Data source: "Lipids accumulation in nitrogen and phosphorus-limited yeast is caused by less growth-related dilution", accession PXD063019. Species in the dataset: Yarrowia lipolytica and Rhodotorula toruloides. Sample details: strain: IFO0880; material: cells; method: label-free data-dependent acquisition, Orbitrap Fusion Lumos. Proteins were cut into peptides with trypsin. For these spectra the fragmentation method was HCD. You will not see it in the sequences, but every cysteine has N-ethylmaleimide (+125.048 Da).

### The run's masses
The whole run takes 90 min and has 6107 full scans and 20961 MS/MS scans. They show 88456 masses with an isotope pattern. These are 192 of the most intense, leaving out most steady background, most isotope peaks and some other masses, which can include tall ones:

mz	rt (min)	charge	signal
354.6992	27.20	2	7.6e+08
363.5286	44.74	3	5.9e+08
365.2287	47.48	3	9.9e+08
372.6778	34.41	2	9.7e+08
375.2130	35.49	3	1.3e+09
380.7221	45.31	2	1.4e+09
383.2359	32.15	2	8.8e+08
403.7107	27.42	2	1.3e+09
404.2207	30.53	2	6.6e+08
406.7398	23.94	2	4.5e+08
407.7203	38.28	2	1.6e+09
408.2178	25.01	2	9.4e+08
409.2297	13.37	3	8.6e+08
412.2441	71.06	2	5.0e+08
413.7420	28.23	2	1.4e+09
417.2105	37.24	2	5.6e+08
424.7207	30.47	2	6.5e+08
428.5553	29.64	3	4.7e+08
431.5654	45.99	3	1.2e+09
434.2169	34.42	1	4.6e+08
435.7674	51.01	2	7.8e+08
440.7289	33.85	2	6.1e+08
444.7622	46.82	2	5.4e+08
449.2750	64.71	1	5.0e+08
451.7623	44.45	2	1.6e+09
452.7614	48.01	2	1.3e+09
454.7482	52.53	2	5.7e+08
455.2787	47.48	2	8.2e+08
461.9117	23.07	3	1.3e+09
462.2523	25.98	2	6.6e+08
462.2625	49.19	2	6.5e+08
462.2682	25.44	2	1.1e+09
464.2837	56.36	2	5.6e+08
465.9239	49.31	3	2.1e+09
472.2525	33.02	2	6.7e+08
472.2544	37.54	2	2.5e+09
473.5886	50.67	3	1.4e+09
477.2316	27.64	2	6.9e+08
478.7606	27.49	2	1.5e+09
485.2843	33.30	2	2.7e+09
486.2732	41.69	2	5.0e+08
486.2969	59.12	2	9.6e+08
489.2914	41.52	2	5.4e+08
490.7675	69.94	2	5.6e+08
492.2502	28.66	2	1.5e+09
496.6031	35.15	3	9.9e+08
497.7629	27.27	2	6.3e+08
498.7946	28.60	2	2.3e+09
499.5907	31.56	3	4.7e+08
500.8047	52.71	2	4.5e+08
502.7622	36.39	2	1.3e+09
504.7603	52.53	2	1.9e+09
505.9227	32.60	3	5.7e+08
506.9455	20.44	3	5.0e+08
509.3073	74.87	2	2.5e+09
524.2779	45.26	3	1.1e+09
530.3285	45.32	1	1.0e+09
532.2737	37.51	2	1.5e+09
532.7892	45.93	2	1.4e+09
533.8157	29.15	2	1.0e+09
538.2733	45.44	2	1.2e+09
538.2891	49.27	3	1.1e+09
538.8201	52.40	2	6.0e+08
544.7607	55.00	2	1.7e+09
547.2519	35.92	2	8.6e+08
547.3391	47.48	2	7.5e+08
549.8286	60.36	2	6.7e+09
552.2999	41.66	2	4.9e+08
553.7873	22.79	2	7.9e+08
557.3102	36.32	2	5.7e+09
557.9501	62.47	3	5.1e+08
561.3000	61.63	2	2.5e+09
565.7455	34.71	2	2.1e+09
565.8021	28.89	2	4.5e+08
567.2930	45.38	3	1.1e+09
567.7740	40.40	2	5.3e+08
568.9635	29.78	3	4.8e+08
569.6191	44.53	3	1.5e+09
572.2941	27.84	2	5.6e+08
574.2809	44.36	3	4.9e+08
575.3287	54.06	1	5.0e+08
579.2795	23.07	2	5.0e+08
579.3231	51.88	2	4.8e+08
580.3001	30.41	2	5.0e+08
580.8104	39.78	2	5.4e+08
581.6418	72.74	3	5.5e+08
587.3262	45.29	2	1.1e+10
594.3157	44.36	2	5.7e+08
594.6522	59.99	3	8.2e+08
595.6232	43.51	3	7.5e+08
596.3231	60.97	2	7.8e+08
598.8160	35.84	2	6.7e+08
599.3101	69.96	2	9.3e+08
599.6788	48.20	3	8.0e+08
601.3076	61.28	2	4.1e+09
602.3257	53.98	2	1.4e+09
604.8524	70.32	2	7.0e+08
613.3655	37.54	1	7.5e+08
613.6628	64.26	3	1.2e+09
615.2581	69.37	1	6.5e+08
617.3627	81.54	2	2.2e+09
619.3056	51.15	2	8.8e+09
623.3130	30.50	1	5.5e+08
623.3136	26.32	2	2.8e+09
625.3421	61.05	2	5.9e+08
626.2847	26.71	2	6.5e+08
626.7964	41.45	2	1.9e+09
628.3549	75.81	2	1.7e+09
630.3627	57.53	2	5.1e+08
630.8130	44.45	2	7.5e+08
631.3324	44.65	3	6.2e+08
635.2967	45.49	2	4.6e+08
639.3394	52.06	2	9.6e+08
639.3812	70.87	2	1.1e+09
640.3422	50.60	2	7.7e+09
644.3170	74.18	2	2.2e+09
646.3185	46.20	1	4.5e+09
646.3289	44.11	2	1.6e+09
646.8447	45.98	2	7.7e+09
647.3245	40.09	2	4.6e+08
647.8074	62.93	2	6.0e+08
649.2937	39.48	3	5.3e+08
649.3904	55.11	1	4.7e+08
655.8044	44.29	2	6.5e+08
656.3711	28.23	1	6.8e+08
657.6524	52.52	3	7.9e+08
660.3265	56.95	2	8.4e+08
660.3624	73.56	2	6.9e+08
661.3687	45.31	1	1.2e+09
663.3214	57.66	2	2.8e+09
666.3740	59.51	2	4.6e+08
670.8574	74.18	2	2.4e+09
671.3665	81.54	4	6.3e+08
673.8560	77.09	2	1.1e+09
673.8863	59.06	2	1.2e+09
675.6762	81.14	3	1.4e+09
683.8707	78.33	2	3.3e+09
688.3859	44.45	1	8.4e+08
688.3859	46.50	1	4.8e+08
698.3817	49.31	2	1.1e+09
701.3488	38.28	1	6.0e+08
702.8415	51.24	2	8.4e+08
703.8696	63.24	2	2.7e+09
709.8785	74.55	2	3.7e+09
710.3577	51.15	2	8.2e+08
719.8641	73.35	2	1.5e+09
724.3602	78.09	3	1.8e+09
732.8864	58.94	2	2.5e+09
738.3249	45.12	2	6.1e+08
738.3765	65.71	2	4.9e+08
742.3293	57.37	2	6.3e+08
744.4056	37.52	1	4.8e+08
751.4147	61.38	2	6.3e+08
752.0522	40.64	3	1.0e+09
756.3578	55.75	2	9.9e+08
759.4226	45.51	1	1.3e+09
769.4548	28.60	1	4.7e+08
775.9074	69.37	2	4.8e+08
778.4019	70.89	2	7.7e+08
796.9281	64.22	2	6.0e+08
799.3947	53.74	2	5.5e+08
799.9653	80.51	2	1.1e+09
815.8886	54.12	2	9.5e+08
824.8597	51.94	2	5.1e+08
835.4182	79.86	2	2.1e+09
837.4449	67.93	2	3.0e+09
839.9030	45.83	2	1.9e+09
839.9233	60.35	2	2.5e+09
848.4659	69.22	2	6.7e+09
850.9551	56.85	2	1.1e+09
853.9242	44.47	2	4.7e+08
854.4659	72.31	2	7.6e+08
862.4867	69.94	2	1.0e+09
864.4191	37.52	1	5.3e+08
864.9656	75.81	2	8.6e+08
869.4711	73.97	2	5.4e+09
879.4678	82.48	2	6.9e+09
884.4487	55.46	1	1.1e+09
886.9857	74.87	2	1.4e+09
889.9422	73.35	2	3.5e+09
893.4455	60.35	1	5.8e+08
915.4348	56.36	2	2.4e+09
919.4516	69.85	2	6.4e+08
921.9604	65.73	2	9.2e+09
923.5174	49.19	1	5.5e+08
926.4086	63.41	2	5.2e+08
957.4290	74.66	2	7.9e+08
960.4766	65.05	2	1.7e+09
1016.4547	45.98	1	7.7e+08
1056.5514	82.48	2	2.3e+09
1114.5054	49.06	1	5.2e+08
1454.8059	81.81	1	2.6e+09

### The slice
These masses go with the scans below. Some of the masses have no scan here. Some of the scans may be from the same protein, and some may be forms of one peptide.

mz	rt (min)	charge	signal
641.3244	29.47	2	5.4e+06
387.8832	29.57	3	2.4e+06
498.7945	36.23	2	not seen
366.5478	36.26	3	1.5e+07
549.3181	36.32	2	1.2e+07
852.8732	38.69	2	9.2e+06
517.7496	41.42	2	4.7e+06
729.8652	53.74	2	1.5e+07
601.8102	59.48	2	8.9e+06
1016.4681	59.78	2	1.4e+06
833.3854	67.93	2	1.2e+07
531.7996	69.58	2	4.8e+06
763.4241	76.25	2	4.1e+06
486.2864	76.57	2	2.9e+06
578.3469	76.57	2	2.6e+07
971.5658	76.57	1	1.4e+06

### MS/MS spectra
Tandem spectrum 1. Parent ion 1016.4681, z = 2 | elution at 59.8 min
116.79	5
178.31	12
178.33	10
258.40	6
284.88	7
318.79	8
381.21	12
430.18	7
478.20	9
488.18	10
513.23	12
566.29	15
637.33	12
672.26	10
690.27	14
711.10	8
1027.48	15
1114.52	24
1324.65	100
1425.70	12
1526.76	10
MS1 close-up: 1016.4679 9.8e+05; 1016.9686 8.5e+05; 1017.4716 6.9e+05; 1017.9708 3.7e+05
Ions assigned: nothing assigned
ID: no peptide assigned

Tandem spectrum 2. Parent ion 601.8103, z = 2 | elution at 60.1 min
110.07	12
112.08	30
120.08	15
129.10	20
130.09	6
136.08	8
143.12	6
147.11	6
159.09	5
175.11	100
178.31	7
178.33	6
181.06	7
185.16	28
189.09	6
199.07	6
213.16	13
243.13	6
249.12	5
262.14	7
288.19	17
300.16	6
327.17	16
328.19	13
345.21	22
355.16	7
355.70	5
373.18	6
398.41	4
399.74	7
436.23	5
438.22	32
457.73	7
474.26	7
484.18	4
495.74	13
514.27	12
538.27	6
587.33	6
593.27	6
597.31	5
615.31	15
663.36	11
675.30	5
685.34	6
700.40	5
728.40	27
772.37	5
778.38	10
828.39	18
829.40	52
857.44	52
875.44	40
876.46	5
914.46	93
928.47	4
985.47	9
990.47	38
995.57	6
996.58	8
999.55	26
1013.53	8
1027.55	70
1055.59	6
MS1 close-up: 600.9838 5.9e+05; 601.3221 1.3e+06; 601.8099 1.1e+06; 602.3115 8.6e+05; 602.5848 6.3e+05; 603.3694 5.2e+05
Ions assigned: 436.23 (y4), 663.36 (y7 +GGL), 778.38 (y8 +D), 875.44 (y9 +P), 438.22 (y9^2+), 990.47 (y10 +D), 495.74 (y10^2+), 213.16 (b2 +VI), 328.19 (b3 +D), 914.46 (b9), 857.44 (y9-18), 185.16 (a2), 120.08 (immonium F)
ID: VIDPDGGLFGGR
Assignment confidence: 99%
Other possibilities: none

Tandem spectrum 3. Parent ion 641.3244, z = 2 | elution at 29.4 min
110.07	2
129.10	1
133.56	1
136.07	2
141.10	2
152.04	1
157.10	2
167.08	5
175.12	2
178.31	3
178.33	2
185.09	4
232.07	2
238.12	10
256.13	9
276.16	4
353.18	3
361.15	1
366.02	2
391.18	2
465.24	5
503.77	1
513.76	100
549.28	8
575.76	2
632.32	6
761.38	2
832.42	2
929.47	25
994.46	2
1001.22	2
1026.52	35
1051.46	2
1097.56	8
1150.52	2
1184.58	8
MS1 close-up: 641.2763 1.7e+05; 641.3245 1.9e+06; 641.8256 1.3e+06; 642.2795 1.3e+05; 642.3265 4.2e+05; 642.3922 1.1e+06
Ions assigned: 175.12 (y1 +R), 761.38 (y6), 832.42 (y7 +A), 929.47 (y8 +P), 465.24 (y8^2+), 1026.52 (y9 +P), 513.76 (y9^2+), 1097.56 (y10 +A), 549.28 (y10^2+), 1184.58 (y11 +S), 185.09 (b2 +PS), 256.13 (b3 +A), 353.18 (b4 +P), 167.08 (b2-18), 238.12 (b3-18), 157.10 (a2), 632.32 (p-18^2+)
ID: PSAPPAEQSLER
Assignment confidence: 99%
Other possibilities: none

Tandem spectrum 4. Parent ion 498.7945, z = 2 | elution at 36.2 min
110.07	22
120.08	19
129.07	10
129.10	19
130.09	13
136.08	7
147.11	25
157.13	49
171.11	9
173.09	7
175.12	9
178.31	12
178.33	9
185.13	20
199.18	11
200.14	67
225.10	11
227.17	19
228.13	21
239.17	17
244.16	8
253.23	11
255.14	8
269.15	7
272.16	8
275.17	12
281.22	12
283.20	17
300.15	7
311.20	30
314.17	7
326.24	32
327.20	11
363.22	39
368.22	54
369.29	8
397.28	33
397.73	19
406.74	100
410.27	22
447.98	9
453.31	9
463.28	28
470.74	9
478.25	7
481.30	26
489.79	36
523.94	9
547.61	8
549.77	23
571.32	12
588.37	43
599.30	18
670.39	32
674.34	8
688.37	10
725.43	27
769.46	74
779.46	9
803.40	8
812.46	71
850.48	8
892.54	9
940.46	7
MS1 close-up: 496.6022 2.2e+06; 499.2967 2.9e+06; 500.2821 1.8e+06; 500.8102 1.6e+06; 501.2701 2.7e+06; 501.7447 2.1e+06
Ions assigned: 147.11 (y1 +K), 275.17 (y3 +GA), 588.37 (y6 +SIL), 725.43 (y7 +H), 363.22 (y7^2+), 812.46 (y8 +S), 406.74 (y8^2+), 463.28 (y9^2+ +L), 185.13 (b2 +AL), 272.16 (b3 +S), 850.48 (b9), 129.10 (y1-18), 130.09 (y1-17), 200.14 (y2-18), 397.73 (y8-18^2+), 157.13 (a2), 244.16 (a3), 489.79 (p-18^2+), 129.07 (int(GA)), 171.11 (int(LG)), 199.18 (int(IL-28)), 225.10 (int(SH)), 227.17 (int(IL)), 110.07 (immonium H)
ID: ALSHSILGAK
Assignment confidence: 99%
Other possibilities: none

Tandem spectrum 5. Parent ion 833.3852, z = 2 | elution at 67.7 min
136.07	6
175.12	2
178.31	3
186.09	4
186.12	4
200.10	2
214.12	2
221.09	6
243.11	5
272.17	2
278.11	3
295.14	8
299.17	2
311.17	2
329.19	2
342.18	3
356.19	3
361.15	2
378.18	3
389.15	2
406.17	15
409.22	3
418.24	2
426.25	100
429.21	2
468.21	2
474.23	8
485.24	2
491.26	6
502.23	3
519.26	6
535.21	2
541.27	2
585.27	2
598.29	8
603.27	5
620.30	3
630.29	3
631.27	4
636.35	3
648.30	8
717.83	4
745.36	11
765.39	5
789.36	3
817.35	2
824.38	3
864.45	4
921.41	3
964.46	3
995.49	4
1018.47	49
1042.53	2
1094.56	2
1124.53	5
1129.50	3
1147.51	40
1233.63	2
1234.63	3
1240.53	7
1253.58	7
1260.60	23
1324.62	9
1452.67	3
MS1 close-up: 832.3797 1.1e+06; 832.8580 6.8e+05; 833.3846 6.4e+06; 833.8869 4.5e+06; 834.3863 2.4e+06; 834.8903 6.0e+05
Ions assigned: 175.12 (y1 +R), 272.17 (y2 +P), 329.19 (y3 +G), 426.25 (y4 +P), 541.27 (y5 +D), 598.29 (y6 +G), 745.36 (y7 +F), 1018.47 (y9 +WS), 1147.51 (y10 +E), 1260.60 (y11 +L), 221.09 (b2 +YG), 278.11 (b3 +G), 406.17 (b4 +Q), 519.26 (b5 +L), 648.30 (b6 +E), 921.41 (b8 +WS), 1240.53 (b11 +FGD), 409.22 (y4-17), 1129.50 (y10-18), 389.15 (b4-17), 502.23 (b5-17), 630.29 (b6-18), 631.27 (b6-17), 817.35 (b7-17), 378.18 (a4), 491.26 (a5), 620.30 (a6), 824.38 (p-18^2+), 186.09 (int(GQ)), 243.11 (int(GGQ)), 299.17 (int(GQL)), 356.19 (int(GGQL)), 429.21 (int(LEW)), 136.07 (immonium Y)
ID: YGGQLEWSFGDPGPR
Assignment confidence: 99%
Other possibilities: none

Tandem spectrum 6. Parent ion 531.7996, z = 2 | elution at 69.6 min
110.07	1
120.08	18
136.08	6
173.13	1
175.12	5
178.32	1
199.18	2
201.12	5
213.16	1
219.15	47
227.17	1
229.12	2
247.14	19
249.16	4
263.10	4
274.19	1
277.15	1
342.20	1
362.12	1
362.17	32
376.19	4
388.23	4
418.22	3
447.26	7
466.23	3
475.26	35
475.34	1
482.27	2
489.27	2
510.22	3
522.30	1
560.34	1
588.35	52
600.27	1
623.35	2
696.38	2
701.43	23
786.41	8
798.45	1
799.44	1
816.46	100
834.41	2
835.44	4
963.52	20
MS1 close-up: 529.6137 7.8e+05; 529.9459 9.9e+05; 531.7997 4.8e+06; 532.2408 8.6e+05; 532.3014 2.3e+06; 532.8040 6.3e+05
Ions assigned: 175.12 (y1 +R), 274.19 (y2 +V), 388.23 (y3 +N), 701.43 (y6 +ILS), 816.46 (y7 +D), 963.52 (y8 +F), 482.27 (y8^2+), 247.14 (b2 +VF), 362.17 (b3 +D), 798.45 (y7-18), 799.44 (y7-17), 219.15 (a2), 173.13 (int(LS-28)), 199.18 (int(IL-28)), 201.12 (int(LS)), 227.17 (int(IL)), 229.12 (int(DI)), 263.10 (int(FD)), 342.20 (int(DIL)), 376.19 (int(FDI)), 489.27 (int(FDIL)), 120.08 (immonium F)
ID: VFDILSNVR
Assignment confidence: 99%
Other possibilities: none

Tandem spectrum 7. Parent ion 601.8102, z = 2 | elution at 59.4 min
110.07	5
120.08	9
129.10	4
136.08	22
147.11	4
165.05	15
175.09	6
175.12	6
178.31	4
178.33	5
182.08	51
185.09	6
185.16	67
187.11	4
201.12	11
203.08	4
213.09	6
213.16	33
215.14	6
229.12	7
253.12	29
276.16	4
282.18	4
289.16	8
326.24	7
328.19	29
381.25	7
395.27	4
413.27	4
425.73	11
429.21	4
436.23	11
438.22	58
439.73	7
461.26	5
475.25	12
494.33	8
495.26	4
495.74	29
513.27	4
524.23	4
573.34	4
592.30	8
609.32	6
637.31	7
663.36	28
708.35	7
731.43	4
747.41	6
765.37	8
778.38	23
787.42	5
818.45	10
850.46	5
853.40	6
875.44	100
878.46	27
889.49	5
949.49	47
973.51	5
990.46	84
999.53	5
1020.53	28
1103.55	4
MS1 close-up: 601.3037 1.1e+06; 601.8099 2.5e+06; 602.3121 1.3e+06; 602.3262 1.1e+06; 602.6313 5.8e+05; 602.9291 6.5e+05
The same precursor as scan 2. Recurring here: scan 2's b3, y4, y7, y8, y9, y9^2+, y10 and y10^2+.
Ions assigned: 175.12 (y1 +R), 289.16 (y3 +GG), 436.23 (y4 +F), 663.36 (y7 +GGL), 778.38 (y8 +D), 875.44 (y9 +P), 438.22 (y9^2+), 990.46 (y10 +D), 495.74 (y10^2+), 1103.55 (y11 +I), 213.16 (b2 +VI), 328.19 (b3 +D), 429.21 (y9-18^2+), 185.16 (a2), 185.09 (int(DP-28)), 201.12 (int(ID-28)), 213.09 (int(DP)), 229.12 (int(ID)), 120.08 (immonium F)
ID: VIDPDGGLFGGR
Assignment confidence: 99%
Other possibilities: none

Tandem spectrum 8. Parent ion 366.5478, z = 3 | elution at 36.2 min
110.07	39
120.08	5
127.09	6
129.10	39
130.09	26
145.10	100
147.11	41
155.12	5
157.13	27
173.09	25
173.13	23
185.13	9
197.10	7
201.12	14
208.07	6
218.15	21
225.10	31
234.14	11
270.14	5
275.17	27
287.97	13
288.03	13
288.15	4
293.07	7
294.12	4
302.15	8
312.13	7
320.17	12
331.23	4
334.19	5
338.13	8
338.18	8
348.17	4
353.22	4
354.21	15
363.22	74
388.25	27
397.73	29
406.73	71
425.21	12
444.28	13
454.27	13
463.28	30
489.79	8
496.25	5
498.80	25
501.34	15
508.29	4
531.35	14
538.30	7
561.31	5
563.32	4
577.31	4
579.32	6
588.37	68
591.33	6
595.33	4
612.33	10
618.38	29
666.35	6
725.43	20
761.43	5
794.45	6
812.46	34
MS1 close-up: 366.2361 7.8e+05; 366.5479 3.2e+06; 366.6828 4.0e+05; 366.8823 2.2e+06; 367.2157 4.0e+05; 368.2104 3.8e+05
Against scan 4, the neutral mass is about 101.05 Da heavier. Shared peaks include scan 4's y1, y3, y6, y7, y7^2+, y8, y8^2+ and y9^2+.
Ions assigned: 147.11 (y1 +K), 218.15 (y2 +A), 275.17 (y3 +G), 388.25 (y4 +L), 501.34 (y5 +I), 588.37 (y6 +S), 725.43 (y7 +H), 363.22 (y7^2+), 812.46 (y8 +S), 406.73 (y8^2+), 463.28 (y9^2+ +L), 498.80 (y10^2+ +A), 173.09 (b2 +TA), 129.10 (y1-18), 130.09 (y1-17), 201.12 (y2-17), 354.21 (y7-18^2+), 794.45 (y8-18), 397.73 (y8-18^2+), 454.27 (y9-18^2+), 489.79 (y10-18^2+), 145.10 (a2), 157.13 (int(AL-28)), 185.13 (int(AL)), 197.10 (int(SH-28)), 225.10 (int(SH)), 294.12 (int(SHS-18)), 312.13 (int(SHS)), 320.17 (int(LSH-18)), 338.18 (int(LSH)), 425.21 (int(LSHS)), 110.07 (immonium H)
ID: TALSHSILGAK
Assignment confidence: 99%
Other possibilities: none

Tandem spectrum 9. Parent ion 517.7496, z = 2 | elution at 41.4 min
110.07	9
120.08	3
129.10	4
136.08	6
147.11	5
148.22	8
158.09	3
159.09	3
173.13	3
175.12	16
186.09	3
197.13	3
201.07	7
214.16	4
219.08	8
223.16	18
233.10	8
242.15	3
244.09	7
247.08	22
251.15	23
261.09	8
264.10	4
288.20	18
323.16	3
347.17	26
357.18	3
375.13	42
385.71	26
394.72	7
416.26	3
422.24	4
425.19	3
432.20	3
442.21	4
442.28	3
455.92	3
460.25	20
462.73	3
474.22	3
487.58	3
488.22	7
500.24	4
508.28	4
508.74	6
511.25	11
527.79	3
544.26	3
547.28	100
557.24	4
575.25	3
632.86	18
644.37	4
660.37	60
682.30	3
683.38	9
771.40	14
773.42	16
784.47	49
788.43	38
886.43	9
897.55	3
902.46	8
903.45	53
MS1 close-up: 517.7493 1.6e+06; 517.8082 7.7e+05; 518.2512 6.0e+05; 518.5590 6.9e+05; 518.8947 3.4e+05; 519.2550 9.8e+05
Ions assigned: 175.12 (y1 +R), 347.17 (y3 +GD), 460.25 (y4 +L), 547.28 (y5 +S), 660.37 (y6 +L), 788.43 (y7 +Q), 394.72 (y7^2+), 903.45 (y8 +D), 247.08 (b2 +MD), 375.13 (b3 +Q), 488.22 (b4 +L), 575.25 (b5 +S), 158.09 (y1-17), 771.40 (y7-17), 385.71 (y7-18^2+), 886.43 (y8-17), 557.24 (b5-18), 219.08 (a2), 214.16 (int(QL-28)), 242.15 (int(QL)), 244.09 (int(DQ)), 357.18 (int(DQL))
ID: MDQLSLGDR
Assignment confidence: 99%
Other possibilities: none

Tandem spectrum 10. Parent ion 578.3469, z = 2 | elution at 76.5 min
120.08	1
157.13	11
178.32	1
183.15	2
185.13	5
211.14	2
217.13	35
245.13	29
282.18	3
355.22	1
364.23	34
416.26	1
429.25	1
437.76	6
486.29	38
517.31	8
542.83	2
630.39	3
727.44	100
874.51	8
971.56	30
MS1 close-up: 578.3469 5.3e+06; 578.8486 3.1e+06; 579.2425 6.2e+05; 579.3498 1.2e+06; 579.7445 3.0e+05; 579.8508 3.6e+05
Ions assigned: 416.26 (y3 +IQR), 517.31 (y4 +T), 630.39 (y5 +I), 727.44 (y6 +P), 364.23 (y6^2+), 874.51 (y7 +F), 437.76 (y7^2+), 971.56 (y8 +P), 486.29 (y8^2+), 542.83 (y9^2+ +L), 185.13 (b2 +AL), 282.18 (b3 +P), 429.25 (b4 +F), 355.22 (y6-18^2+), 157.13 (a2), 183.15 (int(LP-28)), 211.14 (int(LP)), 217.13 (int(PF-28)), 245.13 (int(PF)), 120.08 (immonium F)
ID: ALPFPITIQR
Assignment confidence: 99%
Other possibilities: none

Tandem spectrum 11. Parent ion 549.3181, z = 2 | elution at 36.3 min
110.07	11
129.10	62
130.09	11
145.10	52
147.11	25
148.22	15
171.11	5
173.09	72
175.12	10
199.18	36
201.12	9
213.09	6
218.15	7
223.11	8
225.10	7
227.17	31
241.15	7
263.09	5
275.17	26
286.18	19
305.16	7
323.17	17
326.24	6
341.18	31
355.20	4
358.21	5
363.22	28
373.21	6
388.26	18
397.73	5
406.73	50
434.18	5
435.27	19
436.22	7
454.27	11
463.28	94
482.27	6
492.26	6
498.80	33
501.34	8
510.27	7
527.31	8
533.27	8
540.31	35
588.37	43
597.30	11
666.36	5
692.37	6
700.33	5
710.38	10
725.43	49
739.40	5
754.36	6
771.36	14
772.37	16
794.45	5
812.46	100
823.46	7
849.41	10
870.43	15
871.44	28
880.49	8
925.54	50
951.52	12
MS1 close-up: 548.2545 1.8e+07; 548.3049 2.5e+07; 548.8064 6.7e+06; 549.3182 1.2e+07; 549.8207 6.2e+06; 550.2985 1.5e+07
Same neutral mass as scan 8, at another charge and at about the same time. Shared peaks include that scan's y5, y6, y7, y7^2+, y8, y8^2+, y9^2+ and y10^2+.
Ions assigned: 147.11 (y1 +K), 218.15 (y2 +A), 275.17 (y3 +G), 388.26 (y4 +L), 501.34 (y5 +I), 588.37 (y6 +S), 725.43 (y7 +H), 363.22 (y7^2+), 812.46 (y8 +S), 406.73 (y8^2+), 925.54 (y9 +L), 463.28 (y9^2+), 498.80 (y10^2+ +A), 173.09 (b2 +TA), 286.18 (b3 +L), 373.21 (b4 +S), 597.30 (b6 +HS), 710.38 (b7 +I), 823.46 (b8 +L), 880.49 (b9 +G), 951.52 (b10 +A), 129.10 (y1-18), 130.09 (y1-17), 201.12 (y2-17), 794.45 (y8-18), 397.73 (y8-18^2+), 454.27 (y9-18^2+), 355.20 (b4-18), 492.26 (b5-18), 692.37 (b7-18), 145.10 (a2), 540.31 (p-18^2+), 171.11 (int(LG)), 199.18 (int(IL-28)), 225.10 (int(SH)), 227.17 (int(IL)), 110.07 (immonium H)
ID: TALSHSILGAK
Assignment confidence: 99%
Other possibilities: none

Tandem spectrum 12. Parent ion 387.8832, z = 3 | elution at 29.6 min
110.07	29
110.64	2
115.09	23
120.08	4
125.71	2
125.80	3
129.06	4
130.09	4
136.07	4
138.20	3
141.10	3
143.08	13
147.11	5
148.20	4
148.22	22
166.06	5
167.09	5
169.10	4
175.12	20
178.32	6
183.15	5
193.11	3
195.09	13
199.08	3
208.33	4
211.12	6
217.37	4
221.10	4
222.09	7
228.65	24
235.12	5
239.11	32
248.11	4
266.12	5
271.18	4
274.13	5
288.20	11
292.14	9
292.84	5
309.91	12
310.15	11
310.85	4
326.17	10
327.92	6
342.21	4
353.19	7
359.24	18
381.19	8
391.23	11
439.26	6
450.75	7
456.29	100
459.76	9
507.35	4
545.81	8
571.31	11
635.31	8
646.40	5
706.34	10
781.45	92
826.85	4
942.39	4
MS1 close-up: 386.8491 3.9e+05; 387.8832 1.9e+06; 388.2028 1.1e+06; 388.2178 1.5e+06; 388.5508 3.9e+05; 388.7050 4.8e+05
Ions assigned: 175.12 (y1 +R), 288.20 (y2 +I), 359.24 (y3 +A), 456.29 (y4 +P), 228.65 (y4^2+), 571.31 (y5 +D), 781.45 (y7 +PI), 391.23 (y7^2+), 459.76 (y8^2+ +H), 545.81 (y10^2+ +AT), 143.08 (b2 +AA), 381.19 (b4 +TH), 706.34 (b7 +PID), 271.18 (y2-17), 342.21 (y3-17), 439.26 (y4-17), 450.75 (y8-18^2+), 115.09 (a2), 353.19 (a4), 141.10 (int(PA-28)), 169.10 (int(PA)), 211.12 (int(TH-28)), 221.10 (int(TH-18)), 235.12 (int(HP)), 239.11 (int(TH)), 292.14 (int(ATH-18)), 310.15 (int(ATH)), 326.17 (int(PID)), 110.07 (immonium H)
ID: AATHPIDPAIR
Assignment confidence: 99%
Other possibilities: none

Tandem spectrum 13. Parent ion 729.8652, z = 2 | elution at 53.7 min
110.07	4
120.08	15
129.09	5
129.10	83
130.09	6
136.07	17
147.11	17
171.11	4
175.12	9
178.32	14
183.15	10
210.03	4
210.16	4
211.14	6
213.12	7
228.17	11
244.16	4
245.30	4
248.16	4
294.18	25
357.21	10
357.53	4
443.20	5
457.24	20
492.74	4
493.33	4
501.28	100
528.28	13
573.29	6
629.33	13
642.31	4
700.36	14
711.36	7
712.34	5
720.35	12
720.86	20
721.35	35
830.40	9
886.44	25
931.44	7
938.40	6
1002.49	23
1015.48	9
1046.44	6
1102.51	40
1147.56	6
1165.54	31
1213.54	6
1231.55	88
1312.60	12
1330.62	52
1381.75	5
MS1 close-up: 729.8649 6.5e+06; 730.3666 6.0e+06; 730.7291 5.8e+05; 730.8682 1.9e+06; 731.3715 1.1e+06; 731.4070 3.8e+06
Ions assigned: 147.11 (y1 +K), 294.18 (y2 +F), 457.24 (y3 +Y), 528.28 (y4 +A), 629.33 (y5 +T), 700.36 (y6 +A), 886.44 (y7 +W), 1015.48 (y8 +E), 1102.51 (y9 +S), 1231.55 (y10 +E), 1330.62 (y11 +V), 228.17 (b2 +KV), 357.21 (b3 +E), 573.29 (b5 +SE), 830.40 (b7 +WA), 931.44 (b8 +T), 1002.49 (b9 +A), 1165.54 (b10 +Y), 1312.60 (b11 +F), 129.10 (y1-18), 130.09 (y1-17), 1213.54 (y10-18), 210.16 (b2-18), 211.14 (b2-17), 492.74 (b9-18^2+), 720.86 (p-18^2+), 721.35 (p-17^2+), 120.08 (immonium F), 136.07 (immonium Y)
ID: KVESEWATAYFK
Assignment confidence: 99%
Other possibilities: none

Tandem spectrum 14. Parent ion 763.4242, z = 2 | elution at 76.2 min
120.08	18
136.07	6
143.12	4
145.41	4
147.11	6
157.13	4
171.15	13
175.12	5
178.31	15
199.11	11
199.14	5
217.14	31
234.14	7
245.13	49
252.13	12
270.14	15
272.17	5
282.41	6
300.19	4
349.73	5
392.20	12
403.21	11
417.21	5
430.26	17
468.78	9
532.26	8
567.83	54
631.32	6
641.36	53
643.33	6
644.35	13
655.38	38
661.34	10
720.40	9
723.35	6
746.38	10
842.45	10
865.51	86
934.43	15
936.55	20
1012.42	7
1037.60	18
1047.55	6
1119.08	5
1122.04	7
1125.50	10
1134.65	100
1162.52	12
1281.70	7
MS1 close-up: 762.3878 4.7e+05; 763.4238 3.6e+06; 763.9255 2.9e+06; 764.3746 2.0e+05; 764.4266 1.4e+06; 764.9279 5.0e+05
Ions assigned: 147.11 (y1 +K), 234.14 (y2 +S), 430.26 (y4 +PV), 655.38 (y6 +PQ), 865.51 (y8 +PL), 936.55 (y9 +A), 468.78 (y9^2+), 1037.60 (y10 +T), 1134.65 (y11 +P), 567.83 (y11^2+), 1281.70 (y12 +F), 641.36 (y12^2+), 245.13 (b2 +ML), 392.20 (b3 +F), 661.34 (b6 +PTA), 643.33 (b6-18), 217.14 (a2), 199.11 (int(PT)), 252.13 (int(PTA-18)), 270.14 (int(PTA)), 417.21 (int(FPTA)), 120.08 (immonium F)
ID: MLFPTAPLPQPVSK
Assignment confidence: 99%
Other possibilities: none

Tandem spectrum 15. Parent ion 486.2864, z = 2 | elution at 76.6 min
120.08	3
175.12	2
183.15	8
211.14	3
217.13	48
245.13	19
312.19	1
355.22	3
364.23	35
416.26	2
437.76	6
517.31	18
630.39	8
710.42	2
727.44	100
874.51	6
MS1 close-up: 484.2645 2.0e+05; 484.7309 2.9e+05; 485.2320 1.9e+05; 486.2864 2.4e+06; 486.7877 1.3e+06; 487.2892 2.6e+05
Compared with scan 10, this peptide measures about 184.12 Da lighter. The two peak together, so the shorter may have broken off the longer in the ion source. Recurring here: scan 10's y3, y4, y5, y6, y6^2+, y7 and y7^2+. Moved by the same mass: that scan's b4 to 245.13 (b2 here).
Ions assigned: 175.12 (y1 +R), 416.26 (y3 +IQ), 517.31 (y4 +T), 630.39 (y5 +I), 727.44 (y6 +P), 364.23 (y6^2+), 874.51 (y7 +F), 437.76 (y7^2+), 245.13 (b2 +PF), 710.42 (y6-17), 355.22 (y6-18^2+), 217.13 (a2), 183.15 (int(PI-28)), 211.14 (int(PI)), 312.19 (int(PIT)), 120.08 (immonium F)
ID: PFPITIQR
Assignment confidence: 99%
Other possibilities: none

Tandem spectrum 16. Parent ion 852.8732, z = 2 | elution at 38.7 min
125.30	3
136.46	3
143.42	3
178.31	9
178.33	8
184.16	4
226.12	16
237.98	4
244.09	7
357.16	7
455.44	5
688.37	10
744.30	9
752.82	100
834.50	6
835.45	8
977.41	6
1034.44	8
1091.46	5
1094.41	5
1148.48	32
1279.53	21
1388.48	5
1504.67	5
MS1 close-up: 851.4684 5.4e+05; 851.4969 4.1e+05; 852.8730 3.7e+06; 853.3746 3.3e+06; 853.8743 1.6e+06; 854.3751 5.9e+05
Ions assigned: 977.41 (y10), 1034.44 (y11 +G), 1091.46 (y12 +G), 1148.48 (y13 +G), 1279.53 (y14 +M), 752.82 (y16^2+ +PQ), 744.30 (y16-17^2+), 226.12 (int(PQ)), 357.16 (int(PQM))
ID: SLPQMGGGGGGGEDMQAR
Assignment confidence: 90%
Other possibilities: none

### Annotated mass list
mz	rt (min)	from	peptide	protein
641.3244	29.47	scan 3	PSAPPAEQSLER	BY PROTMAP: gi|472585314|gb|EMS22868.1| phosphatidylinositol transporter [Rhodosporidium toruloides NP11] (A0A0K3CJG8)
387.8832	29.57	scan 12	AATHPIDPAIR	FGENESH: predicted gene_11.38 protein (A0A0K3CR49)
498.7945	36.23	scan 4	ALSHSILGAK	VWFA domain-containing protein (A0A2S9ZZD5)
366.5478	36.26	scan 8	TALSHSILGAK	VWFA domain-containing protein (A0A2S9ZZD5)
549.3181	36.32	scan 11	TALSHSILGAK	VWFA domain-containing protein (A0A2S9ZZD5)
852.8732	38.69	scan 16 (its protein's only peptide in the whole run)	SLPQMGGGGGGGEDMQAR	SCAMP family-domain containing protein (A0A2T0A6X7) (rests on one peptide)
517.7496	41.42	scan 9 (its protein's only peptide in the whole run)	MDQLSLGDR	RNA-directed DNA polymerase (A0A0K3CS99) (rests on one peptide)
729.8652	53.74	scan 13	KVESEWATAYFK	FGENESH: predicted gene_11.38 protein (A0A0K3CR49)
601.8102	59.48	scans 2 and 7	VIDPDGGLFGGR	RNA polymerase II subunit A C-terminal domain phosphatase (A0A2T0AB46)
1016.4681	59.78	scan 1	unknown	-
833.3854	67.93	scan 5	YGGQLEWSFGDPGPR	BY PROTMAP: gi|472585314|gb|EMS22868.1| phosphatidylinositol transporter [Rhodosporidium toruloides NP11] (A0A0K3CJG8)
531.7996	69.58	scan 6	VFDILSNVR	RNA polymerase II subunit A C-terminal domain phosphatase (A0A2T0AB46)
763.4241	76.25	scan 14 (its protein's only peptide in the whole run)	MLFPTAPLPQPVSK	Uncharacterized protein (A0A0K3CHH2) (rests on one peptide)
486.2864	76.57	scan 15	PFPITIQR	RNA polymerase II subunit A C-terminal domain phosphatase (A0A2T0AB46)
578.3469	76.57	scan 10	ALPFPITIQR	RNA polymerase II subunit A C-terminal domain phosphatase (A0A2T0AB46)
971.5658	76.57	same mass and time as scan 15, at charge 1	PFPITIQR	RNA polymerase II subunit A C-terminal domain phosphatase (A0A2T0AB46)

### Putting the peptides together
- Scans 2, 6, 7, 10 and 15: 4 peptides of RNA polymerase II subunit A C-terminal domain phosphatase (AAT19DRAFT_14250, A0A2T0AB46). These scans cover residues 13-22, 288-299 and 546-554 of its 887 residues.
- Scans 3 and 5: 2 peptides of BY PROTMAP: gi|472585314|gb|EMS22868.1| phosphatidylinositol transporter [Rhodosporidium toruloides NP11] (FGENESH: predicted gene_11.166, A0A0K3CJG8). These scans cover residues 2-13 and 270-284 of its 483 residues.
- Scans 4, 8 and 11: 2 peptides of VWFA domain-containing protein (AAT19DRAFT_10659, A0A2S9ZZD5). These scans cover residues 291-301 of its 391 residues.
- Scans 12 and 13: 2 peptides of FGENESH: predicted gene_11.38 protein (FGENESH: predicted gene_11.38, A0A0K3CR49). These scans cover residues 149-159 and 223-234 of its 247 residues.